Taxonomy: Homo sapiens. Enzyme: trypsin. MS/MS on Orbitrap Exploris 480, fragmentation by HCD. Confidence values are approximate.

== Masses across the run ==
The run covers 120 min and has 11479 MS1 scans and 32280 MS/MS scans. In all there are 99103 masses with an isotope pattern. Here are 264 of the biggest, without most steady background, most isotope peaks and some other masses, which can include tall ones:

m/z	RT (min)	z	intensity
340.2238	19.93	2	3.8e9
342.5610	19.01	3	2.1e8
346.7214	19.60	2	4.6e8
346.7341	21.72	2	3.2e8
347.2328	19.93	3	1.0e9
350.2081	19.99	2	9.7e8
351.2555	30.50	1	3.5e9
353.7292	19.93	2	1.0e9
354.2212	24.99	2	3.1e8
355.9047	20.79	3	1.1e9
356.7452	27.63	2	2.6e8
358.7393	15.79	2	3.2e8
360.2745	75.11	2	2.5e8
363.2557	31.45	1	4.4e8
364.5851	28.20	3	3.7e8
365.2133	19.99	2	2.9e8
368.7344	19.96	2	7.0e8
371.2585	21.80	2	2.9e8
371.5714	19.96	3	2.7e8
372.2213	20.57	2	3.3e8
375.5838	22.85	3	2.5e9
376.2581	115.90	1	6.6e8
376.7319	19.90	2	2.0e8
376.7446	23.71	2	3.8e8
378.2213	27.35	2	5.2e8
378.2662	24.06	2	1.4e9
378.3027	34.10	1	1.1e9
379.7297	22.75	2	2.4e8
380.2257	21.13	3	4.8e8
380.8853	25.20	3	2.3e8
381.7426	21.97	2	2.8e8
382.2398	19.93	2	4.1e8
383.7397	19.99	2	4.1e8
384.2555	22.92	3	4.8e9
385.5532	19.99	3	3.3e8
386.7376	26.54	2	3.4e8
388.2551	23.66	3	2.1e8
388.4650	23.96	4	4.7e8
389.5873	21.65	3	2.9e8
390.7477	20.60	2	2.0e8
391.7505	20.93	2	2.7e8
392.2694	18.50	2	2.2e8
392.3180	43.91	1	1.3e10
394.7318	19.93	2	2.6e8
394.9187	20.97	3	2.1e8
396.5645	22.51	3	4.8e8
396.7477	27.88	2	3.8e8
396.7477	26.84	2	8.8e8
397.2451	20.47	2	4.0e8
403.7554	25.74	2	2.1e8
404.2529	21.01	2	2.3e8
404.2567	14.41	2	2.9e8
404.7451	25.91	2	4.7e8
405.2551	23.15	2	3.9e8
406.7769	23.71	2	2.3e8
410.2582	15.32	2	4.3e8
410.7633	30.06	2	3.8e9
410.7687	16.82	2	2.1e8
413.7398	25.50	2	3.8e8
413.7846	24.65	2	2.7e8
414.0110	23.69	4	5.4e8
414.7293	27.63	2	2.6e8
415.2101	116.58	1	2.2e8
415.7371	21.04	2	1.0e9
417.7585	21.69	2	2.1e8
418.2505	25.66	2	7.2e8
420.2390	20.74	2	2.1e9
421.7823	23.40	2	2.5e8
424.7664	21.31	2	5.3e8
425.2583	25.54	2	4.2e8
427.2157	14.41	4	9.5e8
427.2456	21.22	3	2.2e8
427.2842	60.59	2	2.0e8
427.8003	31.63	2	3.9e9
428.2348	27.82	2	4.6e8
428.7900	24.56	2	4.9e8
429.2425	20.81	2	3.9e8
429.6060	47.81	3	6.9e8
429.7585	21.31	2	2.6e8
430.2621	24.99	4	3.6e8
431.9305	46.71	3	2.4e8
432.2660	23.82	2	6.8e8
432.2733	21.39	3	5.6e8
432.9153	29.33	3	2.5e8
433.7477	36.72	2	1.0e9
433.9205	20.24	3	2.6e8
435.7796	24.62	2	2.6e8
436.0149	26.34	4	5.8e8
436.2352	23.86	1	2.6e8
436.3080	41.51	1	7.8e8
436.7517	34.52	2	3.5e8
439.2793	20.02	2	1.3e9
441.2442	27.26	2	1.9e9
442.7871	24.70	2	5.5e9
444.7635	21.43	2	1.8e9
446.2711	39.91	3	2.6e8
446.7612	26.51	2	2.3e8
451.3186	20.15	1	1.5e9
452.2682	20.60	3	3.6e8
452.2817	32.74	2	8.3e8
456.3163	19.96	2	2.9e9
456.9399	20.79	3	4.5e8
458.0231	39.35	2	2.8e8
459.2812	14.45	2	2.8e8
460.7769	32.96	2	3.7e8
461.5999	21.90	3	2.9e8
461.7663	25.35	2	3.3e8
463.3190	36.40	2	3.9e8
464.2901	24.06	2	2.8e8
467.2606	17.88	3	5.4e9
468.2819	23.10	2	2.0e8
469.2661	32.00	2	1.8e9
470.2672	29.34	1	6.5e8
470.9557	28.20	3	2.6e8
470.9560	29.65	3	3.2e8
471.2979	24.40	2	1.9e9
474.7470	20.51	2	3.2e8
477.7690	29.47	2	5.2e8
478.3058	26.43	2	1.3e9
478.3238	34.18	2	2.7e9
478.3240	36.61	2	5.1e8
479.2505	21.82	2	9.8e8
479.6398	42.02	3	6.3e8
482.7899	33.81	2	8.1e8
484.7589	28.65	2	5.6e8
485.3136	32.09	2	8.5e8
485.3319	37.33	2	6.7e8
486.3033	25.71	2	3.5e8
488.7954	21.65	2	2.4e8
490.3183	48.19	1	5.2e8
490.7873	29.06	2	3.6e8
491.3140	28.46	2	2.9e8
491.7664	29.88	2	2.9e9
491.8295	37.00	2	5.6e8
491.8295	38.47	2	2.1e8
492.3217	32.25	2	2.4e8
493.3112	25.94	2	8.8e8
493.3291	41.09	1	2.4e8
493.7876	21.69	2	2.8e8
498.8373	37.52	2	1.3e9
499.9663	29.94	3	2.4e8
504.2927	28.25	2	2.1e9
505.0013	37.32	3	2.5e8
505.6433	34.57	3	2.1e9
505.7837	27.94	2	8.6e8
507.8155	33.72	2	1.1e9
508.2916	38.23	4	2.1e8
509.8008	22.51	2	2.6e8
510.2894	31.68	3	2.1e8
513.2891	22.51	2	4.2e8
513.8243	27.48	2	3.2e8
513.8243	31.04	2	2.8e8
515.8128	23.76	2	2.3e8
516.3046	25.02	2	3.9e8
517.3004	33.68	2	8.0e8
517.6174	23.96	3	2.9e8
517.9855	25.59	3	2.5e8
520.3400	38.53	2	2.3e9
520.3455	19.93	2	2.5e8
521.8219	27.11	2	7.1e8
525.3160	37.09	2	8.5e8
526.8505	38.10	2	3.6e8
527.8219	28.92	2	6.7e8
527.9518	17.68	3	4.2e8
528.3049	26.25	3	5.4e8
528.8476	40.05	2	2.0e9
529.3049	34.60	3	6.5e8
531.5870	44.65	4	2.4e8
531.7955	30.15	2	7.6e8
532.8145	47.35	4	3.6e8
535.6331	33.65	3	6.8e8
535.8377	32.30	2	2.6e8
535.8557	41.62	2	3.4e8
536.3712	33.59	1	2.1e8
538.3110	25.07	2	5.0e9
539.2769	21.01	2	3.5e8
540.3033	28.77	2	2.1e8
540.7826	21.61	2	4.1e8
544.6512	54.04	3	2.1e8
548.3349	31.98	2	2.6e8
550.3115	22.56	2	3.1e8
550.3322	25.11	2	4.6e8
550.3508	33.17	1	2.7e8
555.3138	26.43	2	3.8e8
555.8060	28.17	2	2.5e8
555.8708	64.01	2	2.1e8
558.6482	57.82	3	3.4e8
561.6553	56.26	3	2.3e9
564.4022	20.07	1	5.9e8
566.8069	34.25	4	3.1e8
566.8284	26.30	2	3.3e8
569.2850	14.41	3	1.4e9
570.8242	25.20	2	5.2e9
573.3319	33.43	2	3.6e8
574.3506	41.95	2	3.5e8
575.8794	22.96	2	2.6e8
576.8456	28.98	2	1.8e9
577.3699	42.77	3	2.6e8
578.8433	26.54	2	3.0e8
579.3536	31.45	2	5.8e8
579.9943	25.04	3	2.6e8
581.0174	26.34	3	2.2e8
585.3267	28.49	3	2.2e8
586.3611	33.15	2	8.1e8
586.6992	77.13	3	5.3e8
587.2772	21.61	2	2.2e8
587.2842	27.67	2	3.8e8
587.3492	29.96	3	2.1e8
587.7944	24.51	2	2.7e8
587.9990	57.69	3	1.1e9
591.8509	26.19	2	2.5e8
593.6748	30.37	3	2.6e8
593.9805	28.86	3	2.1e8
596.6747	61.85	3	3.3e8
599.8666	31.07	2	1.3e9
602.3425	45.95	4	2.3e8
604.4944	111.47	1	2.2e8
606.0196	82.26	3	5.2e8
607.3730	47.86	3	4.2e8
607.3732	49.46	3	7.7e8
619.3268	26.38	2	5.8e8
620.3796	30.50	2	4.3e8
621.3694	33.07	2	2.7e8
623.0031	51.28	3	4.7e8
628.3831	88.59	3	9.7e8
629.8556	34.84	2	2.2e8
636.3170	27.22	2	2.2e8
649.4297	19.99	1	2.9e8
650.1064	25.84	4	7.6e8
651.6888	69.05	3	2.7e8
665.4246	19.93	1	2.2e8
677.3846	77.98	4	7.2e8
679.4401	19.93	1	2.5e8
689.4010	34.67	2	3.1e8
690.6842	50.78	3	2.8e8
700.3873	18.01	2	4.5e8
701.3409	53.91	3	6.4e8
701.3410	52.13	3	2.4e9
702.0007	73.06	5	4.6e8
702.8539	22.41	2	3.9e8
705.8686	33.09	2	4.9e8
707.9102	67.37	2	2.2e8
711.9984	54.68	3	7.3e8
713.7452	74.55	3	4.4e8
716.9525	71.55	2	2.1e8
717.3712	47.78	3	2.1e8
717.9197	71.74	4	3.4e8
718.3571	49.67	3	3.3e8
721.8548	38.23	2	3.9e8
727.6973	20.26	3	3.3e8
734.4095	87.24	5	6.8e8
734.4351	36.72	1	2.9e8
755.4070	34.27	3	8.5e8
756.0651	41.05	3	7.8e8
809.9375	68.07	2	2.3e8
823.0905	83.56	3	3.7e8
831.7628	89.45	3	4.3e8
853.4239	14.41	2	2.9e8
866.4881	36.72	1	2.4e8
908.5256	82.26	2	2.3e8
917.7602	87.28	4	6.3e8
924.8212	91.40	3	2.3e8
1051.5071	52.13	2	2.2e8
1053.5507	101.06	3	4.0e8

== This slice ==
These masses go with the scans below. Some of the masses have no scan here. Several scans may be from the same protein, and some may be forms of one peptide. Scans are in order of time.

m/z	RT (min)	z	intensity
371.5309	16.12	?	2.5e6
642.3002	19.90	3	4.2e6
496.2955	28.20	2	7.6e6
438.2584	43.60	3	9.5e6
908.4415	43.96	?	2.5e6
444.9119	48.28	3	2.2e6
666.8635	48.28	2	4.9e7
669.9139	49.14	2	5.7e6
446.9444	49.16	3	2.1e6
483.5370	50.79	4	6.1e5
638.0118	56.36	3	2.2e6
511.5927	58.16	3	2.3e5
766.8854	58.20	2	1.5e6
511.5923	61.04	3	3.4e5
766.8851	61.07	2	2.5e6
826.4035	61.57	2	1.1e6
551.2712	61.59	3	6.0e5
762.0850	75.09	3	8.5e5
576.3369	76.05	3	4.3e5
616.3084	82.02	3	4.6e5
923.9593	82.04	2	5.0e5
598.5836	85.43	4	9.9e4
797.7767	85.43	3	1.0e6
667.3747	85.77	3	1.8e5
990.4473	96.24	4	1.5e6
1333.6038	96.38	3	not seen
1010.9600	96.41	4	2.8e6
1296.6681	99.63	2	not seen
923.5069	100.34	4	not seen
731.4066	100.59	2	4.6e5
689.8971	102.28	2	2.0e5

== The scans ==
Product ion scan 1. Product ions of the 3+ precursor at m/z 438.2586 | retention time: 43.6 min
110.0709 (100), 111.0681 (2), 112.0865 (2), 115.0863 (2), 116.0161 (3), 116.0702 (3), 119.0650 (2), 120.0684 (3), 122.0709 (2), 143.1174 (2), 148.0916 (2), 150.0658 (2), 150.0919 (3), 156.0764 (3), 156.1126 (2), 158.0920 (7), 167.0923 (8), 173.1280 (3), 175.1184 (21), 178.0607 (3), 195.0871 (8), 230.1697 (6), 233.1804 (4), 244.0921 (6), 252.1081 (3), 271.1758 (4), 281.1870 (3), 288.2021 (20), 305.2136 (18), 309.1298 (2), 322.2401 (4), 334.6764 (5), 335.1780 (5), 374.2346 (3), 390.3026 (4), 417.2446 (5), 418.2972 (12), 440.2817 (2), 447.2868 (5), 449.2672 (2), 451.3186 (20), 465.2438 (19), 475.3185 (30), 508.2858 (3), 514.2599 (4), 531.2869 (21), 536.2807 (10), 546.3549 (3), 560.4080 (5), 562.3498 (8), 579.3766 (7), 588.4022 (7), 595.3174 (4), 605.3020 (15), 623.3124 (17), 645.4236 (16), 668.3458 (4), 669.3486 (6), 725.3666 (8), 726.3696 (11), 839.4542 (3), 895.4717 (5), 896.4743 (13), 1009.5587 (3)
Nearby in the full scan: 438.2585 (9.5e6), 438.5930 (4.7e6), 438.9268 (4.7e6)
Assigned peaks: 110.07 (immonium H), 475.32 (b2), 531.29 (y4), 175.12 (y1), 288.20 (y2), 305.21 (intact tag), 645.42 (b4), 418.30 (b1), 195.09 (internal GH), 167.09 (internal GH-CO), 725.37 (y6), 158.09 (y1-NH3), 588.40 (b3), 244.09 (internal NQ(deam)), 895.47 (y8), 417.24 (y3), 334.68 (y5++), 560.41 (a3), 390.30 (a1), 668.35 (y5), 514.26 (y4-NH3), 271.18 (y2-NH3), 252.11 (internal HN), 112.09 (immonium R-NH3), 309.13 (internal GHN)
Ranked matches:
1) (tmtpro)-LGLGHNQ(deam)IR [0.98]

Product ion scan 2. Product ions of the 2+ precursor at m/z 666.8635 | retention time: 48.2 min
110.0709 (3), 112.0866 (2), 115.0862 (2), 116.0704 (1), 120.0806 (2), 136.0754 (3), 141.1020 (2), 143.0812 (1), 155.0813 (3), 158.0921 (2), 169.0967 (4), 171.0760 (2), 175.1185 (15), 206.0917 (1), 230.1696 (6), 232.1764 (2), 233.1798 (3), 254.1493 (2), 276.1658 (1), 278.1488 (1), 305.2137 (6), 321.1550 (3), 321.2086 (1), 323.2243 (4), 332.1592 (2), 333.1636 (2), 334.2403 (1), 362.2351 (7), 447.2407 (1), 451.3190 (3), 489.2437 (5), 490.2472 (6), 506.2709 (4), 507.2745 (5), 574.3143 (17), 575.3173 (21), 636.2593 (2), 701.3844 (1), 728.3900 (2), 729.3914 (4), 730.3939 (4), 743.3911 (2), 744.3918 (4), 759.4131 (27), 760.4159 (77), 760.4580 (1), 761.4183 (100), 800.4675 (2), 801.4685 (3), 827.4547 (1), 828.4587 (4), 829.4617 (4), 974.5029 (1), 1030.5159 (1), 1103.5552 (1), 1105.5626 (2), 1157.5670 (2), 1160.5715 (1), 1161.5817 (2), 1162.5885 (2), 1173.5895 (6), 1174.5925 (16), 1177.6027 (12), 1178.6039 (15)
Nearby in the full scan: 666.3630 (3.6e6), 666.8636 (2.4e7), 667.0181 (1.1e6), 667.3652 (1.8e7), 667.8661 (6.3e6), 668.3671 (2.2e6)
Assigned peaks: 759.41 (y7), 574.31 (b3), 175.12 (y1), 362.24 (b1), 305.21 (intact tag), 489.24 (y4-NH3), 506.27 (y4), 136.08 (immonium Y), 321.16 (y2-NH3), 158.09 (y1-NH3), 728.39 (b5), 112.09 (immonium R-NH3), 334.24 (a1), 827.45 (b6)
Ranked matches:
1) (tmtpro)-GPDPGVPAYR [0.98]

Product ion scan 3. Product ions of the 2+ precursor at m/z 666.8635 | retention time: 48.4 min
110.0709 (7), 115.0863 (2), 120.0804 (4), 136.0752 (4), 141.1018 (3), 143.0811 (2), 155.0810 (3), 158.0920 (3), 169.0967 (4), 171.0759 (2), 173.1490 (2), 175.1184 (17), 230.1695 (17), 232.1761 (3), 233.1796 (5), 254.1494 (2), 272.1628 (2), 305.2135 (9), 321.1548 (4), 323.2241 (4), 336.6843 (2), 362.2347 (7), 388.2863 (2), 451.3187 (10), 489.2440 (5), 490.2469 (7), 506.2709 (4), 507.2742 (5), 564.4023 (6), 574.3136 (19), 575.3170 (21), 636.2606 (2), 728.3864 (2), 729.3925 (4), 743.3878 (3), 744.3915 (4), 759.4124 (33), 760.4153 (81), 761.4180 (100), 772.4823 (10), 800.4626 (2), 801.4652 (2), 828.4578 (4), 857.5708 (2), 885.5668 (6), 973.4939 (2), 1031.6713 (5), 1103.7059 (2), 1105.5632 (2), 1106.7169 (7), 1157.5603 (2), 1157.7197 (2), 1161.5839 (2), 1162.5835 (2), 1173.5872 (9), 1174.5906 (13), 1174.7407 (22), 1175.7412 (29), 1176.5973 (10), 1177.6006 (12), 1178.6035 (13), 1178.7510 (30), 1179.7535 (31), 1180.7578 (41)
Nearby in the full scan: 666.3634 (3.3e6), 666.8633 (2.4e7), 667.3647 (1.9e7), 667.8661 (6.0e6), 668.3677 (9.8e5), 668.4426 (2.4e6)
The same precursor as scan 2 and at about the same time. Shared peaks include that scan's b1, b3, b5, y1, y4 and y7.
Assigned peaks: 759.41 (y7), 574.31 (b3), 175.12 (y1), 305.21 (intact tag), 362.23 (b1), 489.24 (y4-NH3), 136.08 (immonium Y), 506.27 (y4), 321.15 (y2-NH3), 158.09 (y1-NH3), 728.39 (b5)
Ranked matches:
1) (tmtpro)-GPDPGVPAYR [0.90]

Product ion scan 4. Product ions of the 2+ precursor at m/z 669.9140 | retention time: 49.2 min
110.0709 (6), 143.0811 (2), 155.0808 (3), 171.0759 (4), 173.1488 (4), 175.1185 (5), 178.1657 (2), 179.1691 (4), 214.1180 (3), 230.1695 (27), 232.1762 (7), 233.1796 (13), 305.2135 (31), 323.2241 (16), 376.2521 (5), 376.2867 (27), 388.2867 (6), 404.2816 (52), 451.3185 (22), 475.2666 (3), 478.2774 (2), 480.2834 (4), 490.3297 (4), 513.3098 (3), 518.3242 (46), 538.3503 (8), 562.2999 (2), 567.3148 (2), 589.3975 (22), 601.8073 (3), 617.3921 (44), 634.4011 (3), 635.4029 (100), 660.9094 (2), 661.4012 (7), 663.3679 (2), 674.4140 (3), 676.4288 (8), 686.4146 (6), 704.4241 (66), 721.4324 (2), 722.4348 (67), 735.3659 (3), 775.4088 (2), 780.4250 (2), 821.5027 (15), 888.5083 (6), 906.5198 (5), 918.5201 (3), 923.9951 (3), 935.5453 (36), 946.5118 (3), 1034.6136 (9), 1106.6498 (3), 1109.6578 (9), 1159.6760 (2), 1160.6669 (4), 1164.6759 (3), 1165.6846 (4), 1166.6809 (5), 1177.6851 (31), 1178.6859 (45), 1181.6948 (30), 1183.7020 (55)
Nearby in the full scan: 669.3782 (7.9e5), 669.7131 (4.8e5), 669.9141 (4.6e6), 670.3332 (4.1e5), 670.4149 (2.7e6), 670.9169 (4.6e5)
Assigned peaks: 635.40 (y3), 722.43 (y4), 704.42 (b4), 404.28 (b1), 518.32 (b2), 617.39 (b3), 935.55 (y6), 305.21 (intact tag), 376.29 (a1), 451.32 (y1), 589.40 (a3), 821.50 (y5), 538.35 (y2), 676.43 (a4), 661.40 (precursor-NH3++), 888.51 (b6), 686.41 (b4-H2O), 490.33 (a2), 214.12 (internal NV), 918.52 (y6-NH3), 660.91 (precursor-H2O++)
Ranked matches:
1) (tmtpro)-VNVSPSK(tmtpro) [0.99]

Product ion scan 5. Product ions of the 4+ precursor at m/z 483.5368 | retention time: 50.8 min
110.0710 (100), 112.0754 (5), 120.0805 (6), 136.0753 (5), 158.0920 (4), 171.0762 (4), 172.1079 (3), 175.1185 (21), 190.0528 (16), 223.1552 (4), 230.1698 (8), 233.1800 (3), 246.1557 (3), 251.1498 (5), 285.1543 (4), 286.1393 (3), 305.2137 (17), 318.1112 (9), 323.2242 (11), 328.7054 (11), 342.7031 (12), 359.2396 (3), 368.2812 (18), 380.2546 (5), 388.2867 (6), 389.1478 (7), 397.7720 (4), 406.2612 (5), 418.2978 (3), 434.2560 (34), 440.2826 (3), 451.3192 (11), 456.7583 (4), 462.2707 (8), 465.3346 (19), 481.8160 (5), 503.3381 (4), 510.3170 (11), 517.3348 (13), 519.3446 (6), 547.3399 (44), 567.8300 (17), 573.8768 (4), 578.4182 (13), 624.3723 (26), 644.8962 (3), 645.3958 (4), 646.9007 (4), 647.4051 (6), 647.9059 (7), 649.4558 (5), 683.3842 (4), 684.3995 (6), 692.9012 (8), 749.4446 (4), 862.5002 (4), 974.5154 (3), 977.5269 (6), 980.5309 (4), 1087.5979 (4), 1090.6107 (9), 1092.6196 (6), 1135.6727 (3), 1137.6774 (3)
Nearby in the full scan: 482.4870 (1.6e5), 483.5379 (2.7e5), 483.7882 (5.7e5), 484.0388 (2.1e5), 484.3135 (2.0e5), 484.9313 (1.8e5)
Assigned peaks: 110.07 (immonium H), 547.34 (b2), 434.26 (b1), 624.37 (y8++), 175.12 (y1), 567.83 (y7++), 305.21 (intact tag), 342.70 (b3++), 510.32 (y6++), 692.90 (y9++), 462.27 (y9+++), 519.34 (a2), 684.40 (b3), 251.15 (internal LH), 406.26 (a1), 456.76 (b5++), 158.09 (y1-NH3), 223.16 (internal LH-CO), 749.44 (y10++), 359.24 (y3), 246.16 (y2)
Ranked matches:
1) (tmtpro)-ELHLDNNK(tmtpro)LAR [0.99]

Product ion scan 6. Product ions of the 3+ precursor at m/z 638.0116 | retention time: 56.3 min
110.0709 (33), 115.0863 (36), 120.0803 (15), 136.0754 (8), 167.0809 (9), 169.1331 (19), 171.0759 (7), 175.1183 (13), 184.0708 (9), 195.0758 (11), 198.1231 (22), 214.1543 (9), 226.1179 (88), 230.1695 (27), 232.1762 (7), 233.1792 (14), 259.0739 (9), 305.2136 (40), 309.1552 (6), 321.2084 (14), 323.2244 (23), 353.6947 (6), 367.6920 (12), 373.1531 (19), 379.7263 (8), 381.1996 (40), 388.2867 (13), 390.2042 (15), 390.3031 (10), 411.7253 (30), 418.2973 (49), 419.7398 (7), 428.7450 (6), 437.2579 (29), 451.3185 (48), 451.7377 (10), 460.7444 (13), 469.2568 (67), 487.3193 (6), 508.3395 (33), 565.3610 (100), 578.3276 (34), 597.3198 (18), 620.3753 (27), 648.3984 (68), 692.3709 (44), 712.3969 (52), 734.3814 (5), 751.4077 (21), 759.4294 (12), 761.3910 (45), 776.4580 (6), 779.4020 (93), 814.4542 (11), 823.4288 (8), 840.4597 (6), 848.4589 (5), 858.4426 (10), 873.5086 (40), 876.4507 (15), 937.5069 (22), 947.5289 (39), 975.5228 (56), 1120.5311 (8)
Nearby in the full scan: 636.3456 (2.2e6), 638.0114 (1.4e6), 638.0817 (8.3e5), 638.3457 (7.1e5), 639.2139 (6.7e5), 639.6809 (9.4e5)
Assigned peaks: 565.36 (y3), 779.40 (b4), 226.12 (internal PQ), 648.40 (y4-CH4SO), 469.26 (y6++), 975.52 (b6), 712.40 (y4), 418.30 (b1), 451.32 (y1), 761.39 (b4-H2O), 692.37 (b3), 873.51 (y6-CH4SO), 305.21 (intact tag), 947.53 (a6), 578.33 (b2), 508.34 (y2), 437.26 (y6-CH4SO++), 198.12 (internal PQ-CO), 937.51 (y6), 751.41 (a4), 373.15 (internal PQM(ox)), 876.45 (b5), 460.74 (y6-NH3++), 858.44 (b5-H2O), 390.30 (a1), 823.43 (y5-NH3), 776.46 (y5-CH4SO), 840.46 (y5), 848.46 (a5)
Ranked matches:
1) (tmtpro)-LC(cam)NSPVPQM(ox)GGK(tmtpro) [0.99]

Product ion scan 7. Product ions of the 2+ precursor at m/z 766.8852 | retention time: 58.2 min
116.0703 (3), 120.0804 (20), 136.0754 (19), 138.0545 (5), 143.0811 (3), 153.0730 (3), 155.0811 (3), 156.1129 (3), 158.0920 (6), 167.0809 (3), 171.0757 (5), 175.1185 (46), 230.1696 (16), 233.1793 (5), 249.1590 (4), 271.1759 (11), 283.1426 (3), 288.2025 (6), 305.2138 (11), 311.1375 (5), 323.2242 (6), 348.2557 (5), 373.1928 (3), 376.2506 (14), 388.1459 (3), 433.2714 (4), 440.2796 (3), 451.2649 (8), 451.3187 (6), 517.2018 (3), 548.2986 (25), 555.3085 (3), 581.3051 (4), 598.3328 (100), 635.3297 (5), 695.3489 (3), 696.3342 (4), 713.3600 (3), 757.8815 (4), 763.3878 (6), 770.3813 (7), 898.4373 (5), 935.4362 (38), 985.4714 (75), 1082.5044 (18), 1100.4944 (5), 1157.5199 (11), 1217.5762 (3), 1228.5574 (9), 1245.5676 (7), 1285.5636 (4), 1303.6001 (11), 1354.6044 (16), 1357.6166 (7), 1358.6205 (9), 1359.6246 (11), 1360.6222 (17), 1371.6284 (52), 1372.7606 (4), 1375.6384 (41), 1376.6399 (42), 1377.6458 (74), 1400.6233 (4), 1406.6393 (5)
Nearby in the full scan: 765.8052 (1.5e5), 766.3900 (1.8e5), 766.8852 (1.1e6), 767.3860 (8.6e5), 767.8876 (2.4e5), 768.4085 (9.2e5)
Assigned peaks: 598.33 (y4), 985.47 (y8), 175.12 (y1), 935.44 (b7), 548.30 (b3), 120.08 (immonium F), 136.08 (immonium Y), 1082.50 (b8), 376.25 (b1), 271.18 (y2-NH3), 305.21 (intact tag), 1157.52 (y10), 451.26 (y3), 1245.57 (b9), 770.38 (y6), 158.09 (y1-NH3), 763.39 (b5), 288.20 (y2), 348.26 (a1), 311.14 (internal FY), 1100.49 (y9), 898.44 (y7), 635.33 (b4), 433.27 (b2), 696.33 (y5-NH3), 581.31 (y4-NH3), 757.88 (precursor-H2O++), 388.15 (internal GN(deam)SQ), 1217.58 (a9), 713.36 (y5), 283.14 (internal FY-CO), 695.35 (y5-H2O)
Ranked matches:
1) (tmtpro)-AGN(deam)SQGDFYIR [0.99]

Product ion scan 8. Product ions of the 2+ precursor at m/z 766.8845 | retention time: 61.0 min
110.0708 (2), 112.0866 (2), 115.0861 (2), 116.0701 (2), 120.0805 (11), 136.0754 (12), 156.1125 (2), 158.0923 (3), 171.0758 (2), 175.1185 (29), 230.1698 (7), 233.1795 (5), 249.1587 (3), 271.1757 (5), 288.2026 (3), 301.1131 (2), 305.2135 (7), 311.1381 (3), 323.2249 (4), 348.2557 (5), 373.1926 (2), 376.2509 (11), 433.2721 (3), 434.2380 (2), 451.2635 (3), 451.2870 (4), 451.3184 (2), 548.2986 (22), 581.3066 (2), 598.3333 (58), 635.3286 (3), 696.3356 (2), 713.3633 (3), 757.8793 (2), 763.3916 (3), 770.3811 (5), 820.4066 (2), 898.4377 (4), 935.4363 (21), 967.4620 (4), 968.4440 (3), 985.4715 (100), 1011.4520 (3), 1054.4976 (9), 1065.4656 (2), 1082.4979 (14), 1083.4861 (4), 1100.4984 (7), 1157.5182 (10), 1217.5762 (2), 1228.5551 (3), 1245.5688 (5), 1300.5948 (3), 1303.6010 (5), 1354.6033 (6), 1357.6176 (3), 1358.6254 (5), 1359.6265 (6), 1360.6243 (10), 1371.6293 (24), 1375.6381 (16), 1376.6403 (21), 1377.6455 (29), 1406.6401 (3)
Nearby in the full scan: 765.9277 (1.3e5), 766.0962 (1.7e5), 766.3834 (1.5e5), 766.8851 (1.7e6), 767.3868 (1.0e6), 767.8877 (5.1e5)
The same precursor as scan 7, but 3 min later. Recurring here: scan 7's y3, y4, y5, y6, y7, y8, y9 and y10.
Assigned peaks: 985.47 (y8), 598.33 (y4), 175.12 (y1), 548.30 (b3), 935.44 (b7), 1082.50 (b8), 136.08 (immonium Y), 120.08 (immonium F), 376.25 (b1), 1157.52 (y10), 1100.50 (y9), 305.21 (intact tag), 348.26 (a1), 271.18 (y2-NH3), 770.38 (y6), 1245.57 (b9), 967.46 (y8-H2O), 898.44 (y7), 158.09 (y1-NH3), 968.44 (y8-NH3), 635.33 (b4), 288.20 (y2), 713.36 (y5), 433.27 (b2), 763.39 (b5), 311.14 (internal FY), 451.26 (y3), 1217.58 (a9), 434.24 (y3-NH3), 757.88 (precursor-H2O++), 696.34 (y5-NH3), 820.41 (b6), 581.31 (y4-NH3), 301.11 (internal QGD), 112.09 (immonium R-NH3)
Ranked matches:
1) (tmtpro)-AGN(deam)SQGDFYIR [0.99]

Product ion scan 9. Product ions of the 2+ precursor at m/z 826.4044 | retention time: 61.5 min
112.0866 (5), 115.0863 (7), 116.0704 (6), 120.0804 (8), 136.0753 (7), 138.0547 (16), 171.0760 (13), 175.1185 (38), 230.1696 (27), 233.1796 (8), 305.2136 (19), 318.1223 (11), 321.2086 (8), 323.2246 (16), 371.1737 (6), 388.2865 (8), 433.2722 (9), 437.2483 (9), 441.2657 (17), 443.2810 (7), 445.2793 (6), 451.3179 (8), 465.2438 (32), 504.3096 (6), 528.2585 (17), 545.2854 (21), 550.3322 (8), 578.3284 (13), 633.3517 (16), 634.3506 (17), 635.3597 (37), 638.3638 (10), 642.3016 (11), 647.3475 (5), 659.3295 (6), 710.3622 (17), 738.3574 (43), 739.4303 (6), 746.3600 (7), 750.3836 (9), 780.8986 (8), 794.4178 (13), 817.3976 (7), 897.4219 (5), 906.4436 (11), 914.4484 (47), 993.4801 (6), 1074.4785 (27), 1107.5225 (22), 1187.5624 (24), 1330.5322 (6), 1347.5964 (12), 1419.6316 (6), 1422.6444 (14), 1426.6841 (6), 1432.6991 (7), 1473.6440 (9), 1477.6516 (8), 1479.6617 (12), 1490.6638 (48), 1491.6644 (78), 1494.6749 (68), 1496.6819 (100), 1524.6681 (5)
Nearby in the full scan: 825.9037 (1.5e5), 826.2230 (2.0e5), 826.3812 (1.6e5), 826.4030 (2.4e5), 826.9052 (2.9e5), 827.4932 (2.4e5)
Assigned peaks: 914.45 (y8), 738.36 (b3), 175.12 (y1), 465.24 (b1), 1074.48 (y9), 1187.56 (y10), 1107.52 (b7), 545.29 (y4), 305.21 (intact tag), 710.36 (a3), 528.26 (y4-NH3), 578.33 (b2), 318.12 (y2-NH3), 906.44 (b5), 642.30 (y5-NH3), 437.25 (a1), 550.33 (a2), 817.40 (y7), 746.36 (y6), 659.33 (y5), 993.48 (b6), 371.17 (internal LC(cam)P), 897.42 (y8-NH3), 112.09 (immonium R-NH3)
Ranked matches:
1) (tmtpro)-C(cam)LC(cam)PASNPLC(cam)R [0.99]

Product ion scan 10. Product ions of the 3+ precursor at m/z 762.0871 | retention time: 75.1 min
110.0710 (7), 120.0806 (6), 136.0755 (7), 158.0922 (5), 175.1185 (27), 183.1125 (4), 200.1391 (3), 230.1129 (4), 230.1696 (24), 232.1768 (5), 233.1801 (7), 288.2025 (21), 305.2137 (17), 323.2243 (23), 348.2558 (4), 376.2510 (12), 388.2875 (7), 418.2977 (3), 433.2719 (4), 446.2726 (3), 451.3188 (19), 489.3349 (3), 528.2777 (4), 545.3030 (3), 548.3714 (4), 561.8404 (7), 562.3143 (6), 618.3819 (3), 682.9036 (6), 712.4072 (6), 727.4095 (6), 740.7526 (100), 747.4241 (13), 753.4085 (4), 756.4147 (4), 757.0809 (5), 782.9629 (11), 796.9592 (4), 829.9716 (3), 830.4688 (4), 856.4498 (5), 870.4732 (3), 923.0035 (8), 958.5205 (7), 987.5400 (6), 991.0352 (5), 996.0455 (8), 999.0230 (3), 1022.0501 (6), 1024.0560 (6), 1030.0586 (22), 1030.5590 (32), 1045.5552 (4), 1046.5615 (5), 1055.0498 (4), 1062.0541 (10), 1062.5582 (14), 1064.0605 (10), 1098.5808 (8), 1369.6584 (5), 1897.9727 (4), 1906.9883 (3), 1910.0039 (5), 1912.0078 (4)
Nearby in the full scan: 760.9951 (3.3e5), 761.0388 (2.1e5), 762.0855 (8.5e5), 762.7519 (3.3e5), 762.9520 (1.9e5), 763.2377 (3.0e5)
Assigned peaks: 740.75 (precursor-CH4SO+++), 175.12 (y1), 288.20 (y2), 305.21 (intact tag), 747.42 (b9++), 376.25 (b1), 1098.58 (y9-CH4SO), 561.84 (b6++), 562.31 (b3), 682.90 (b8++), 727.41 (y6-CH4SO), 158.09 (y1-NH3), 856.45 (y7-CH4SO), 1046.56 (b14-H2O++), 348.26 (a1), 433.27 (b2), 756.41 (precursor-NH3+++), 528.28 (y4-NH3), 796.96 (b10++), 545.30 (y4), 870.47 (b11++), 999.02 (b13++), 618.38 (b7++)
Ranked matches:
1) (tmtpro)-AGEAGK(tmtpro)LEEVM(ox)QELR [0.99]

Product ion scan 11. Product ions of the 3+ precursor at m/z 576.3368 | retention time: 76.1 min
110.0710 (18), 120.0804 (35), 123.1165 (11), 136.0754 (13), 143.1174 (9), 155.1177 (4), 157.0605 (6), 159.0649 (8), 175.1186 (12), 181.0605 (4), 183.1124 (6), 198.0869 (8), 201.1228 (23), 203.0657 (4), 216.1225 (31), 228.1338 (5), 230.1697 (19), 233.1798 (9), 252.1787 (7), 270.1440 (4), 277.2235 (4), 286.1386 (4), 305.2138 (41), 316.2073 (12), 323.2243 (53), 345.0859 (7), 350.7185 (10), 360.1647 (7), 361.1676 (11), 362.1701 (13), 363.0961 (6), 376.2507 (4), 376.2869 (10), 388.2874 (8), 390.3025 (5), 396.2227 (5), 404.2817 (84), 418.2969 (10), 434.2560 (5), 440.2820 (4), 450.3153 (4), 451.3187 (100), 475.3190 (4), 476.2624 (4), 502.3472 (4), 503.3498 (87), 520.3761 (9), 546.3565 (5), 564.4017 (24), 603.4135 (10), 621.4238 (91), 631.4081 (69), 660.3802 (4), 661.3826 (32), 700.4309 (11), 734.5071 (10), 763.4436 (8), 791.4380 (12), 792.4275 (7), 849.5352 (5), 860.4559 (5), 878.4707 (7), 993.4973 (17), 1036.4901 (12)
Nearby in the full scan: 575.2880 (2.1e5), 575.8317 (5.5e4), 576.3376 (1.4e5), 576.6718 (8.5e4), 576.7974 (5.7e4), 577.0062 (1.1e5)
Assigned peaks: 451.32 (y1), 621.42 (y3), 503.35 (b2), 404.28 (b1), 631.41 (b3), 305.21 (intact tag), 564.40 (y2), 993.50 (b6), 791.44 (b4), 734.51 (y4), 603.41 (a3), 376.29 (a1), 763.44 (a4), 878.47 (b5), 345.09 (internal C(cam)SD-H2O), 363.10 (internal C(cam)SD), 849.54 (y5), 860.46 (b5-H2O), 228.13 (internal VQ), 203.07 (internal SD), 286.14 (internal DLG)
Ranked matches:
1) (tmtpro)-VVQC(cam)SDLGLK(tmtpro) [0.99]

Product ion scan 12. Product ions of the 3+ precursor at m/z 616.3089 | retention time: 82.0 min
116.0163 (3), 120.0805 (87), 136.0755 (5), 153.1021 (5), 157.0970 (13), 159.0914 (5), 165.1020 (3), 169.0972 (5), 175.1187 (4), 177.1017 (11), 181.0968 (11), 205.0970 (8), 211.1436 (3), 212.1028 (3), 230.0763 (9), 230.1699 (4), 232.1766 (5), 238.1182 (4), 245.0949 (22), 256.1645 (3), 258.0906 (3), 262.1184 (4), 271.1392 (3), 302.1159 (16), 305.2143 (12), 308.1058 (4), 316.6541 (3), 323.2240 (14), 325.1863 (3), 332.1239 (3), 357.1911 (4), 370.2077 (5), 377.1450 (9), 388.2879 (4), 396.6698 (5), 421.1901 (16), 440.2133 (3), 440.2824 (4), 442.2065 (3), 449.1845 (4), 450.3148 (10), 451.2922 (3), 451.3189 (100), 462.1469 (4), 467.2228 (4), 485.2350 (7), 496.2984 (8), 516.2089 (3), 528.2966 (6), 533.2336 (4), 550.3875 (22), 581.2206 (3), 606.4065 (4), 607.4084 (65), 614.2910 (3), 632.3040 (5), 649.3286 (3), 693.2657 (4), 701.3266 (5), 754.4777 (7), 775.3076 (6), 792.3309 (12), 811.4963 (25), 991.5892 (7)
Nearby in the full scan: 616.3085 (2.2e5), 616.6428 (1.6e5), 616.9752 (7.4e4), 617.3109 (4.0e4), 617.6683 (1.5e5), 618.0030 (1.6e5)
Assigned peaks: 451.32 (y1), 120.08 (immonium F), 607.41 (y3), 811.50 (y5), 245.09 (internal PM(ox)), 550.39 (y2), 302.12 (internal PM(ox)G), 157.10 (b2), 792.33 (b7), 305.21 (intact tag), 177.10 (internal GF-CO), 377.15 (internal NDF), 230.08 (internal ND), 496.30 (y7-CH4SO++), 205.10 (internal GF), 485.24 (b5), 991.59 (y7-CH4SO), 754.48 (y4), 775.31 (b7-NH3), 528.30 (y7++), 632.30 (b6), 370.21 (b4), 262.12 (internal GFG), 308.11 (internal FC(cam)), 467.22 (b5-H2O), 449.18 (internal PM(ox)GF), 462.15 (internal C(cam)PM(ox)G), 258.09 (internal C(cam)P), 614.29 (b6-H2O), 271.14 (internal GVN), 256.16 (b3)
Ranked matches:
1) VGVNDFC(cam)PM(ox)GFGVK(tmtpro) [0.85]
2) VGVNDFC(cam)P(ox)MGFGVK(tmtpro) [0.15]
The peaks do not settle the modification site.

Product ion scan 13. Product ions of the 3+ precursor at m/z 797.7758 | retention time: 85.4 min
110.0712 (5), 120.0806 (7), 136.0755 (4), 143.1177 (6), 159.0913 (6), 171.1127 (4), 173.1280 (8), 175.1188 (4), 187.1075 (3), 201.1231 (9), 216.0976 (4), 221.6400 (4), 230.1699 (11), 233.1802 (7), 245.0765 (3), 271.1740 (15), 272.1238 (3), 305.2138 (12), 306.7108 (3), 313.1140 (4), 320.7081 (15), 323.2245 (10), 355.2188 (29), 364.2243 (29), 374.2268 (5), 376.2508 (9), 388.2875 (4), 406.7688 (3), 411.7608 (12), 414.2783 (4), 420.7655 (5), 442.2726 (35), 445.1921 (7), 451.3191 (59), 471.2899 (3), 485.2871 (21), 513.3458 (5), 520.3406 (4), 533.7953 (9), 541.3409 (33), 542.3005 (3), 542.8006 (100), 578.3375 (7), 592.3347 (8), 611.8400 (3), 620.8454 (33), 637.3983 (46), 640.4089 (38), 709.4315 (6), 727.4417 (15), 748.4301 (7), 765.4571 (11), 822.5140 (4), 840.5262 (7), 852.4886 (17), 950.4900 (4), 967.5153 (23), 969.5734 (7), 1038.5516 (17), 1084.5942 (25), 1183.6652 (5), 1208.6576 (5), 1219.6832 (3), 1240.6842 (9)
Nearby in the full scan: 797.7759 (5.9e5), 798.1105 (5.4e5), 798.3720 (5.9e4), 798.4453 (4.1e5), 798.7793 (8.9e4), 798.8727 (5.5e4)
Assigned peaks: 542.80 (b7++), 451.32 (y1), 637.40 (y2), 640.41 (b3), 442.27 (b1), 541.34 (b2), 620.85 (b9++), 355.22 (b4-H2O++), 364.22 (b4++), 1084.59 (b7), 967.52 (y5), 485.29 (b6++), 852.49 (y4), 1038.55 (y6), 320.71 (b3++), 271.17 (b2++), 727.44 (b4), 411.76 (b5-H2O++), 305.21 (intact tag), 765.46 (y3), 201.12 (internal SL), 1240.68 (b9), 533.80 (b7-H2O++), 592.33 (b8++), 173.13 (internal SL-CO), 748.43 (y3-NH3), 969.57 (b6), 445.19 (internal SLED), 840.53 (b5), 143.12 (internal GL-CO), 709.43 (b4-H2O), 159.09 (immonium W), 420.77 (b5++), 1208.66 (y8), 110.07 (immonium H), 513.35 (a2), 1183.67 (b8), 216.10 (internal SQ), 221.64 (b1++), 171.11 (internal GL), 414.28 (a1), 822.51 (b5-H2O), 950.49 (y5-NH3), 272.12 (internal DVG), 611.84 (b9-H2O++), 187.11 (internal VS), 245.08 (internal ED)
Ranked matches:
1) (tmtpro)-HVVSLEDVGLADSQWK(tmtpro) [0.99]

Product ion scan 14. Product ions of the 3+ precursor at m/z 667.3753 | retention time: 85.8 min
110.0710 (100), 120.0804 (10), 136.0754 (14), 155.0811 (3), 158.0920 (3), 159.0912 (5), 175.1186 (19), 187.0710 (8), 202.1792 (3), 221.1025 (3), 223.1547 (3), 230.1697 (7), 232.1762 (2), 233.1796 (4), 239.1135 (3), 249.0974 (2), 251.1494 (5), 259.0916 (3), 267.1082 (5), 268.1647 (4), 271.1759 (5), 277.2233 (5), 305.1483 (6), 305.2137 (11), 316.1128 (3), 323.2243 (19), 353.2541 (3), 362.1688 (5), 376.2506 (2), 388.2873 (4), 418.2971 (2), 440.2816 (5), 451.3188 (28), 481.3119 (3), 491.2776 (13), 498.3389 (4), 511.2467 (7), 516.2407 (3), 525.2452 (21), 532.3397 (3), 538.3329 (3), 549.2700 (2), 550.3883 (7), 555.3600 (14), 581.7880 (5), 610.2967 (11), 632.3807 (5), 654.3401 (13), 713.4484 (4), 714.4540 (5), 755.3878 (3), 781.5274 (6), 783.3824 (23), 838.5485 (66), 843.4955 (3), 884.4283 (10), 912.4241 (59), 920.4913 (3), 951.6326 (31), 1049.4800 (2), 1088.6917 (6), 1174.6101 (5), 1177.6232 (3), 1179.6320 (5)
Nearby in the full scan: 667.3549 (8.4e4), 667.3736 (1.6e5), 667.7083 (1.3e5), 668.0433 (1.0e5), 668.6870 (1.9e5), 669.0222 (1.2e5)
Assigned peaks: 110.07 (immonium H), 838.55 (y8), 912.42 (b5), 951.63 (y9), 783.38 (b4), 525.25 (b6++), 175.12 (y1), 136.08 (immonium Y), 555.36 (y5), 654.34 (b3), 491.28 (b2), 305.21 (intact tag), 610.30 (b8++), 884.43 (a5), 781.53 (y7), 1088.69 (y10), 267.11 (internal EH), 271.18 (y2-NH3), 251.15 (internal HL), 581.79 (b7++), 498.34 (y4), 268.16 (internal LGP), 755.39 (a4), 481.31 (y4-NH3), 158.09 (y1-NH3), 223.15 (internal HL-CO), 538.33 (y5-NH3), 155.08 (internal GP), 259.09 (internal EE), 516.24 (b6-H2O++), 239.11 (internal EH-CO), 1049.48 (b6), 249.10 (internal EH-H2O)
Ranked matches:
1) (tmtpro)-GEYEEHLGILGPIIR [0.99]

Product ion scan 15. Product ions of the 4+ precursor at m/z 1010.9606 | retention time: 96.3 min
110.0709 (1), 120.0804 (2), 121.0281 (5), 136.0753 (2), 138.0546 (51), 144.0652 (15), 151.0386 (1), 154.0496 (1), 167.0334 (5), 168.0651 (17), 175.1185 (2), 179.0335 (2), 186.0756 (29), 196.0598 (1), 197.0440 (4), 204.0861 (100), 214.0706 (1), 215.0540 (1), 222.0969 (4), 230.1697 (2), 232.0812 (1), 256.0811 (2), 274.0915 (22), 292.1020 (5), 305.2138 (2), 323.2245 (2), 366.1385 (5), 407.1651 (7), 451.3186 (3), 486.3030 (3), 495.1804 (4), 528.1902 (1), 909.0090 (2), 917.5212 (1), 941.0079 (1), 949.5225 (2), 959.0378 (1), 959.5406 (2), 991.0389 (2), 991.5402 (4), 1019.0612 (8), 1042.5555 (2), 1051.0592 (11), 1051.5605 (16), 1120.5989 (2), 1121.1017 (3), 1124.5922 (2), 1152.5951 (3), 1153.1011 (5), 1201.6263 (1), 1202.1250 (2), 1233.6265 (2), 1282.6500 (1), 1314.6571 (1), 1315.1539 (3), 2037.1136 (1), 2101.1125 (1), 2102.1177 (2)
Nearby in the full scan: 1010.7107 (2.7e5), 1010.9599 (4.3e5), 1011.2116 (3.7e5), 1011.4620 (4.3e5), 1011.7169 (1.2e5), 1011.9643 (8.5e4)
Assigned peaks: 204.09 (HexNAc oxonium), 138.05 (HexNAc fragment oxonium), 186.08 (HexNAc-H2O oxonium), 168.07 (HexNAc-2H2O oxonium), 1051.56 (Y1++ 13C), 144.07 (HexNAc fragment oxonium), 1051.06 (Y1++), 366.14 (HexHexNAc oxonium), 1152.60 (b8), 486.30 (y4), 1315.15 (Y4++ 13C), 120.08 (immonium F), 175.12 (y1), 305.21 (intact tag), 1233.63 (Y3++), 949.52 (Y0++), 1124.59 (a8), 2102.12 (Y1 13C), 1314.66 (Y4++), 528.19 (Hex2HexNAc oxonium), 1282.65 (b9-NH3), 2101.11 (Y1)
Ranked matches:
1) (tmtpro)-M(ox)IENGSLSFLPTLR plus an N-glycan near 2143 Da; its composition is open [0.90]

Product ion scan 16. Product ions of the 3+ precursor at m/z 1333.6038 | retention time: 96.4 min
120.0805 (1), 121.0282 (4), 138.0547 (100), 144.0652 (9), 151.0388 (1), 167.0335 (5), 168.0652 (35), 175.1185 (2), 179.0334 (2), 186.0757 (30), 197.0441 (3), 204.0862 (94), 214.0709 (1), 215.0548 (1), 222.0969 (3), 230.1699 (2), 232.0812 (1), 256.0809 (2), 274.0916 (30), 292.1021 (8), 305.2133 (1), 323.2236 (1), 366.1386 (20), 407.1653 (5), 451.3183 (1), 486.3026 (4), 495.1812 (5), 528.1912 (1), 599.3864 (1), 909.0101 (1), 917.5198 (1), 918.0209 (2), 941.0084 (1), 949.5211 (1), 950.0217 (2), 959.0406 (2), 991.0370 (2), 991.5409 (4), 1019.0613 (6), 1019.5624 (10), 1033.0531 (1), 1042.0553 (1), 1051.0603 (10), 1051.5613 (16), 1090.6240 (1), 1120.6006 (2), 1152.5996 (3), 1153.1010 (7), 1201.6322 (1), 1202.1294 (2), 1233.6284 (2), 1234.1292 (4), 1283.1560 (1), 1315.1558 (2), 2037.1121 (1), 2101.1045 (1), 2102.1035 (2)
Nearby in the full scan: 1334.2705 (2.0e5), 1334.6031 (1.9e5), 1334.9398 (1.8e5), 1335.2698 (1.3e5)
Assigned peaks: 138.05 (HexNAc fragment oxonium), 204.09 (HexNAc oxonium), 168.07 (HexNAc-2H2O oxonium), 274.09 (NeuAc-H2O oxonium), 186.08 (HexNAc-H2O oxonium), 366.14 (HexHexNAc oxonium), 1051.56 (Y1++ 13C), 1051.06 (Y1++), 144.07 (HexNAc fragment oxonium), 292.10 (NeuAc oxonium), 1234.13 (Y3++ 13C), 486.30 (y4), 950.02 (Y0++ 13C), 175.12 (y1), 1233.63 (Y3++), 2102.10 (Y1 13C), 120.08 (immonium F), 305.21 (intact tag), 528.19 (Hex2HexNAc oxonium), 949.52 (Y0++), 1090.62 (y10), 2101.10 (Y1), 599.39 (y5)
Ranked matches:
1) (tmtpro)-M(ox)IENGSLSFLPTLR plus an N-glycan near 2101 Da; its composition is open [0.90]

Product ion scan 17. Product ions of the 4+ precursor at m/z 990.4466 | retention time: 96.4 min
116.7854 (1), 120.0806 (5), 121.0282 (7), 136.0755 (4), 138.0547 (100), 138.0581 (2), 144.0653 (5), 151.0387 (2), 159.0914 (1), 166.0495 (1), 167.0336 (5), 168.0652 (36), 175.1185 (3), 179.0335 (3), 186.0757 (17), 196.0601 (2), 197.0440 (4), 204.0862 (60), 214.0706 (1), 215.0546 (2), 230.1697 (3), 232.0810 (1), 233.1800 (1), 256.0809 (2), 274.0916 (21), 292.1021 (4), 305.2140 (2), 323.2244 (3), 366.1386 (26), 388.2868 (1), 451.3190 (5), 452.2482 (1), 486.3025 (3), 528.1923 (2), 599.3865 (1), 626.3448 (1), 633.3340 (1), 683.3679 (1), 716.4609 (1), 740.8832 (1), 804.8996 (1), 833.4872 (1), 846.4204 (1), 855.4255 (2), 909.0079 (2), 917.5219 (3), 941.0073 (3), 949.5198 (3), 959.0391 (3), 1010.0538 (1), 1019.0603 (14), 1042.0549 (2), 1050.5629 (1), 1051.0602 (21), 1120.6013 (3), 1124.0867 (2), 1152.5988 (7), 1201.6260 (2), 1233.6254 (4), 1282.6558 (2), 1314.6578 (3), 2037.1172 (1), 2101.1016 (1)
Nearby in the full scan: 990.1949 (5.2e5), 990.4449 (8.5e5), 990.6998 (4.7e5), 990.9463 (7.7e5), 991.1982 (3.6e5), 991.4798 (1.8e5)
Assigned peaks: 138.05 (HexNAc fragment oxonium), 204.09 (HexNAc oxonium), 168.07 (HexNAc-2H2O oxonium), 366.14 (HexHexNAc oxonium), 1051.06 (Y1++), 274.09 (NeuAc-H2O oxonium), 186.08 (HexNAc-H2O oxonium), 144.07 (HexNAc fragment oxonium), 120.08 (immonium F), 292.10 (NeuAc oxonium), 1233.63 (Y3++), 949.52 (Y0++), 486.30 (y4), 175.12 (y1), 1314.66 (Y4++), 305.21 (intact tag), 528.19 (Hex2HexNAc oxonium), 1124.09 (Y1+Fuc++), 833.49 (y7), 2101.10 (Y1), 452.25 (b1), 599.39 (y5)
Ranked matches:
1) (tmtpro)-M(ox)IEN(HexNAc4Hex5Fuc1NeuAc1)GSLSFLPTLR at M+1 [0.90]

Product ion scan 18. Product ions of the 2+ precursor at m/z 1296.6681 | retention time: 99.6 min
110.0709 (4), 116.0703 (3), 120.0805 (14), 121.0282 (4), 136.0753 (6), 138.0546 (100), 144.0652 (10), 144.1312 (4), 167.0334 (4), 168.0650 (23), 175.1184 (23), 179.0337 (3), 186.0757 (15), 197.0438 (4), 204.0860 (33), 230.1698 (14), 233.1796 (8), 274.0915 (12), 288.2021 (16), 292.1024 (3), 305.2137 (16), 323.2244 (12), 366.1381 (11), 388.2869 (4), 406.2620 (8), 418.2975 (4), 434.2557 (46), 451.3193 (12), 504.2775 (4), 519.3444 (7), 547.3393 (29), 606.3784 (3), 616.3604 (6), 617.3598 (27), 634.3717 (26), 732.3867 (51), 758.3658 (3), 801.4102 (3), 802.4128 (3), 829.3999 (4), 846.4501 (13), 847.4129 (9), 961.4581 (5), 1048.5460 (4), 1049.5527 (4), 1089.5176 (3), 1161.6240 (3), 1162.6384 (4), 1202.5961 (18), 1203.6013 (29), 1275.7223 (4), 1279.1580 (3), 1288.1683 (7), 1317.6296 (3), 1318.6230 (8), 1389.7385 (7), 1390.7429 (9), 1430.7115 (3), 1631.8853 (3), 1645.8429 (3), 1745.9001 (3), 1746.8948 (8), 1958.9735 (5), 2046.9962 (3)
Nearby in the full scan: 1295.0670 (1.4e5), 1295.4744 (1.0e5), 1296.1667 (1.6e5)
Assigned peaks: 732.39 (y6), 434.26 (b1), 1203.60 (y10 13C), 547.34 (b2), 617.36 (y5), 634.37 (b3), 175.12 (y1), 1202.60 (y10), 305.21 (intact tag), 288.20 (y2), 846.45 (b5), 847.41 (y7), 1390.74 (b10 13C), 406.26 (a1), 1746.89 (y15 13C), 1318.62 (y11 13C), 1389.74 (b10), 519.34 (a2), 616.36 (b3-H2O), 961.46 (y8), 1049.55 (b7 13C), 829.40 (y7-H2O), 1048.55 (b7), 504.28 (y4), 606.38 (a3), 1089.52 (y9), 1430.71 (y12), 1317.63 (y11), 1745.90 (y15), 1161.62 (b8)
Ranked matches:
1) (tmtpro)-EISPDTTLLDLQNN(deam)DISELR at M+1 [0.90]

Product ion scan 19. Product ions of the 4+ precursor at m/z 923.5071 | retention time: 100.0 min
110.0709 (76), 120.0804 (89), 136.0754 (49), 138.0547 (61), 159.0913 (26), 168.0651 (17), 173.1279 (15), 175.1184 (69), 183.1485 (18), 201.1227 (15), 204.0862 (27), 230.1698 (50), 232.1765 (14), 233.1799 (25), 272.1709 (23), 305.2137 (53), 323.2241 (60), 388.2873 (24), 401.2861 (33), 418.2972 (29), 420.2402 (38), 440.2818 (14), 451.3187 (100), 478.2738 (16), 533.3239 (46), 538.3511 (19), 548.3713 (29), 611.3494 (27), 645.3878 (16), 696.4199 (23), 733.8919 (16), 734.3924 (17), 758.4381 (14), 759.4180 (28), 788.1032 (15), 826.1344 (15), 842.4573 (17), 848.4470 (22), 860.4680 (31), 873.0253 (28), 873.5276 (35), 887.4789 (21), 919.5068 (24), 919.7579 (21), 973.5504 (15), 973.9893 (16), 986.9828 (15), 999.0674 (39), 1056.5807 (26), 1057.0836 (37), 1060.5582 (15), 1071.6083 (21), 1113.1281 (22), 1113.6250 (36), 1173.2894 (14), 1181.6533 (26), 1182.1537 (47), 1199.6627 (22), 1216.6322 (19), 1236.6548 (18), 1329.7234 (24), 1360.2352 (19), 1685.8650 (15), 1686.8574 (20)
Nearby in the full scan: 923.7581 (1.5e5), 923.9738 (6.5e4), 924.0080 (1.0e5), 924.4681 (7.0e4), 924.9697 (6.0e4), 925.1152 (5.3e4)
Assigned peaks: 110.07 (immonium H), 175.12 (y1), 305.21 (intact tag), 1182.15 (y17++ 13C), 533.32 (b2), 999.07 (y14++), 420.24 (b1), 1057.08 (y15++ 13C), 1113.63 (y16++ 13C), 873.53 (y12++ 13C), 401.29 (y3), 860.47 (b5), 759.42 (b4), 873.03 (y12++), 1056.58 (y15++), 1181.65 (y17++), 1329.72 (b9), 1113.13 (y16++), 1199.66 (y10), 887.48 (y7), 1071.61 (y9), 1216.63 (b8), 842.46 (b5-H2O), 734.39 (b10++ 13C), 973.99 (b14++), 733.89 (b10++), 973.55 (b6), 788.10 (y17+++), 758.44 (y6)
Ranked matches:
1) (tmtpro)-DLPETLNELHLDHN(deam)K(tmtpro)IQAIELEDLLR [0.98]

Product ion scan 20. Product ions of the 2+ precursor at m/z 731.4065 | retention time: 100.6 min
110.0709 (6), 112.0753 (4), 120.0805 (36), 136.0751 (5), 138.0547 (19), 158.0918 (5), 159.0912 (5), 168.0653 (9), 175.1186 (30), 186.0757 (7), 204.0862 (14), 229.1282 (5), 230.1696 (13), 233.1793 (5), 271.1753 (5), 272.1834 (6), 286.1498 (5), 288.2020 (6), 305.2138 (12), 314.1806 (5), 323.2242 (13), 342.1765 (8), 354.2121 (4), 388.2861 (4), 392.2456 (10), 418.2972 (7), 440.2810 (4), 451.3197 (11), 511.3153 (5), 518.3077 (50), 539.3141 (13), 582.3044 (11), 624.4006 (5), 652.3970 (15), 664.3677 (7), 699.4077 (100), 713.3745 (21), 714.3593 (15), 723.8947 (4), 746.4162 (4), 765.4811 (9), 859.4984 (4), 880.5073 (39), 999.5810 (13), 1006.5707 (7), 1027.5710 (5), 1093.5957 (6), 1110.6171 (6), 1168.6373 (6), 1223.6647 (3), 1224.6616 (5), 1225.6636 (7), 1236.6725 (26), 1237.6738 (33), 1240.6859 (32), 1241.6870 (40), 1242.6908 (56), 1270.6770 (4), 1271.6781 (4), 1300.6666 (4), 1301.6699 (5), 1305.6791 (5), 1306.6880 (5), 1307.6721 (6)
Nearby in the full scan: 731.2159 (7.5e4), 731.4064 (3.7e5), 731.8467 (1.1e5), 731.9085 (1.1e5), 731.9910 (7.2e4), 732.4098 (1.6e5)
Assigned peaks: 699.41 (precursor-CH4SO++), 518.31 (y4-CH4SO), 880.51 (b5), 120.08 (immonium F), 175.12 (y1), 652.40 (b3), 539.31 (b2), 999.58 (a6), 305.21 (intact tag), 582.30 (y4), 392.25 (b1), 765.48 (b4), 1006.57 (y8-CH4SO), 1110.62 (b7-CH4SO), 288.20 (y2), 1027.57 (b6), 511.32 (a2), 624.40 (a3), 271.18 (y2-NH3), 158.09 (y1-NH3), 746.42 (y6-CH4SO), 859.50 (y7-CH4SO)
Ranked matches:
1) (tmtpro)-SFILDFM(ox)LR [0.95]

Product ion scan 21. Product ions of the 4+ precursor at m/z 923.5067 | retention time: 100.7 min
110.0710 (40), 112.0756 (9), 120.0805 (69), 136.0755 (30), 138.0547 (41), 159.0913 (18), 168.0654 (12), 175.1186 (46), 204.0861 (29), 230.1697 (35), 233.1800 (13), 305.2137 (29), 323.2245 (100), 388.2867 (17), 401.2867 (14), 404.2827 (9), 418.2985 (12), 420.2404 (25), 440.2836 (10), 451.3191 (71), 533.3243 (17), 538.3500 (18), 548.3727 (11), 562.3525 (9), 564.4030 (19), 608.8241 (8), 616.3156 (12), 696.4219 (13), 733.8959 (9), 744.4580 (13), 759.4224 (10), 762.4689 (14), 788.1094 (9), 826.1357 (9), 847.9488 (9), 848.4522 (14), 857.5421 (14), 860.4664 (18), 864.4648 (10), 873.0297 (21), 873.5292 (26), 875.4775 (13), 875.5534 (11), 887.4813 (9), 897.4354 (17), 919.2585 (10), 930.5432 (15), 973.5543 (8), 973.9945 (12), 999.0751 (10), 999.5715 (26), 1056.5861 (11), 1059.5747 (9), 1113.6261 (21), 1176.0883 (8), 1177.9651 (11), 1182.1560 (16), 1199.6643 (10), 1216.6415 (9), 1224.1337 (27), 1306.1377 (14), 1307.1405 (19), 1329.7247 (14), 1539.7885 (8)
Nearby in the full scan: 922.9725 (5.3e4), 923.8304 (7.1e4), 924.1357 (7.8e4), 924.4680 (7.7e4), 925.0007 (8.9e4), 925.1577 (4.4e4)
Same precursor as scan 19. Recurring here: that scan's y1, y3, y7, y10, y12++, y14++, y15++ and y17+++.
Assigned peaks: 175.12 (y1), 110.07 (immonium H), 305.21 (intact tag), 873.53 (y12++ 13C), 420.24 (b1), 873.03 (y12++), 860.47 (b5), 533.32 (b2), 930.54 (y13++), 401.29 (y3), 1329.72 (b9), 848.45 (b12++ 13C), 973.99 (b14++), 1056.59 (y15++), 1199.66 (y10), 919.26 (precursor-NH3++++), 759.42 (b4), 999.08 (y14++), 887.48 (y7), 788.11 (y17+++), 733.90 (b10++), 847.95 (b12++), 1216.64 (b8), 973.55 (b6)
Ranked matches:
1) (tmtpro)-DLPETLNELHLDHN(deam)K(tmtpro)IQAIELEDLLR [0.99]

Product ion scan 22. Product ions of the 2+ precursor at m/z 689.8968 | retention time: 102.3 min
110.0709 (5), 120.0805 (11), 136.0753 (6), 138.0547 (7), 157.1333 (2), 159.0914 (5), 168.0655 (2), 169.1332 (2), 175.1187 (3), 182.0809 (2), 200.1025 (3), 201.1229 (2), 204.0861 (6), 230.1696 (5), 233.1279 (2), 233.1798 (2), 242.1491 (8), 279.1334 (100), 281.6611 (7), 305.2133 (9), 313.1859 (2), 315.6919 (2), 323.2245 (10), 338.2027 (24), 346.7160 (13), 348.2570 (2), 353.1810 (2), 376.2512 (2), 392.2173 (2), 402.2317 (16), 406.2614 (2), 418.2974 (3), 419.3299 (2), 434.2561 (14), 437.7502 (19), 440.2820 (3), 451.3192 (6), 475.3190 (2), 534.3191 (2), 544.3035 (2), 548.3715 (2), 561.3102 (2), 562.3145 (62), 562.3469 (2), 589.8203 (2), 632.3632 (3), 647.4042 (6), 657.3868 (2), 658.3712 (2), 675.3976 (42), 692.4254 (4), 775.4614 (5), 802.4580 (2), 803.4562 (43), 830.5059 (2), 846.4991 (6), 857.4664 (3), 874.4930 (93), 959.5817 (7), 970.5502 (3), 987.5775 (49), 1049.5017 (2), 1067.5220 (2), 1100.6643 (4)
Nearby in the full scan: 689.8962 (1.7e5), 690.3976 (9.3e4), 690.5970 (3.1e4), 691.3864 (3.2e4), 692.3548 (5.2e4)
Assigned peaks: 279.13 (y2), 874.49 (b5), 562.31 (b2), 987.58 (b6), 803.46 (b4), 675.40 (b3), 434.26 (b1), 305.21 (intact tag), 242.15 (internal QL), 959.58 (a6), 647.40 (a3), 846.50 (a5), 136.08 (immonium Y), 775.46 (a4), 1100.66 (b7), 200.10 (internal QA), 857.47 (b5-NH3), 970.55 (b6-NH3), 182.08 (y1), 392.22 (y3), 313.19 (internal LQA), 658.37 (b3-NH3), 544.30 (b2-H2O), 534.32 (a2), 657.39 (b3-H2O), 406.26 (a1)
Ranked matches:
1) (tmtpro)-EQLQALIPY [0.99]

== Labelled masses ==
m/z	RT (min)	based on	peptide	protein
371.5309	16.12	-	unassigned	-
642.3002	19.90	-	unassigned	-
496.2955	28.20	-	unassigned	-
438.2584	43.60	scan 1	(tmtpro)-LGLGHNQ(deam)IR	BGN
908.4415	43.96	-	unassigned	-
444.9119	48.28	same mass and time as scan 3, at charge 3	(tmtpro)-GPDPGVPAYR	THBS2
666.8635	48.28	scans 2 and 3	(tmtpro)-GPDPGVPAYR	THBS2
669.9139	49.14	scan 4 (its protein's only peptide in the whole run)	(tmtpro)-VNVSPSK(tmtpro)	HLA-DPB1 (rests on one peptide)
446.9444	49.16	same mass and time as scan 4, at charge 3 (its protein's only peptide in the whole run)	(tmtpro)-VNVSPSK(tmtpro)	HLA-DPB1 (rests on one peptide)
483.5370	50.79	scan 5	(tmtpro)-ELHLDNNK(tmtpro)LAR	BGN
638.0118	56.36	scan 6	(tmtpro)-LC(cam)NSPVPQM(ox)GGK(tmtpro)	THBS2
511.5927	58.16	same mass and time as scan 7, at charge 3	(tmtpro)-AGN(deam)SQGDFYIR	EFEMP2
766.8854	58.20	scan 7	(tmtpro)-AGN(deam)SQGDFYIR	EFEMP2
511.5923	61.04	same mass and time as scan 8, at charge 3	(tmtpro)-AGN(deam)SQGDFYIR	EFEMP2
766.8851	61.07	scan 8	(tmtpro)-AGN(deam)SQGDFYIR	EFEMP2
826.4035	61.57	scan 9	(tmtpro)-C(cam)LC(cam)PASNPLC(cam)R	EFEMP2
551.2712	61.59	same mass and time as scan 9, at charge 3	(tmtpro)-C(cam)LC(cam)PASNPLC(cam)R	EFEMP2
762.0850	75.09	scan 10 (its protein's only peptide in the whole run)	(tmtpro)-AGEAGK(tmtpro)LEEVM(ox)QELR	CORO1B (rests on one peptide)
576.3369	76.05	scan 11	(tmtpro)-VVQC(cam)SDLGLK(tmtpro)	BGN
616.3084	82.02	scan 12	VGVNDFC(cam)PM(ox)GFGVK(tmtpro) (site uncertain)	BGN
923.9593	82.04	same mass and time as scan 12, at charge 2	VGVNDFC(cam)PM(ox)GFGVK(tmtpro) (site uncertain)	BGN
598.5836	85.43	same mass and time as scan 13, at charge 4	(tmtpro)-HVVSLEDVGLADSQWK(tmtpro)	THBS2
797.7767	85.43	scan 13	(tmtpro)-HVVSLEDVGLADSQWK(tmtpro)	THBS2
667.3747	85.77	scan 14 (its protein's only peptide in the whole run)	(tmtpro)-GEYEEHLGILGPIIR	F5 (rests on one peptide)
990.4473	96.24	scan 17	(tmtpro)-M(ox)IEN(HexNAc4Hex5Fuc1NeuAc1)GSLSFLPTLR at M+1	BGN
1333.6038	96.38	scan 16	(tmtpro)-M(ox)IENGSLSFLPTLR plus an N-glycan near 2101 Da; its composition is open	BGN
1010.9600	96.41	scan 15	(tmtpro)-M(ox)IENGSLSFLPTLR with an N-glycan of about 2143 Da, composition not settled	BGN
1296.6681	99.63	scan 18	(tmtpro)-EISPDTTLLDLQNN(deam)DISELR at M+1	BGN
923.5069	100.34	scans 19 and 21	(tmtpro)-DLPETLNELHLDHN(deam)K(tmtpro)IQAIELEDLLR	BGN
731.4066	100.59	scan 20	(tmtpro)-SFILDFM(ox)LR	ATL3 (or a close relative)
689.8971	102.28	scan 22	(tmtpro)-EQLQALIPY	ATL3

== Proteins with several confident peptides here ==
- Scans 1, 5, 11, 12, 15, 16, 17, 18, 19 and 21: 7 peptides of Biglycan (BGN, P21810). These scans cover residues 73-82, 87-106, 226-251, 258-291 and 315-328 of its 368 residues.
- Scans 2, 3, 6 and 13: 3 peptides of Thrombospondin-2 (THBS2, P35442). These scans cover residues 47-56, 135-150 and 463-474 of its 1172 residues.
- Scans 7, 8 and 9: 2 peptides of EGF-containing fibulin-like extracellular matrix protein 2 (EFEMP2, O95967). These scans cover residues 327-337 and 380-390 of its 443 residues.
- Scans 20 and 22: 2 peptides of Atlastin-3 (ATL3, Q6DD88). These scans cover residues 74-82 and 291-299 of its 541 residues. 1 of the peptides could also come from a close relative.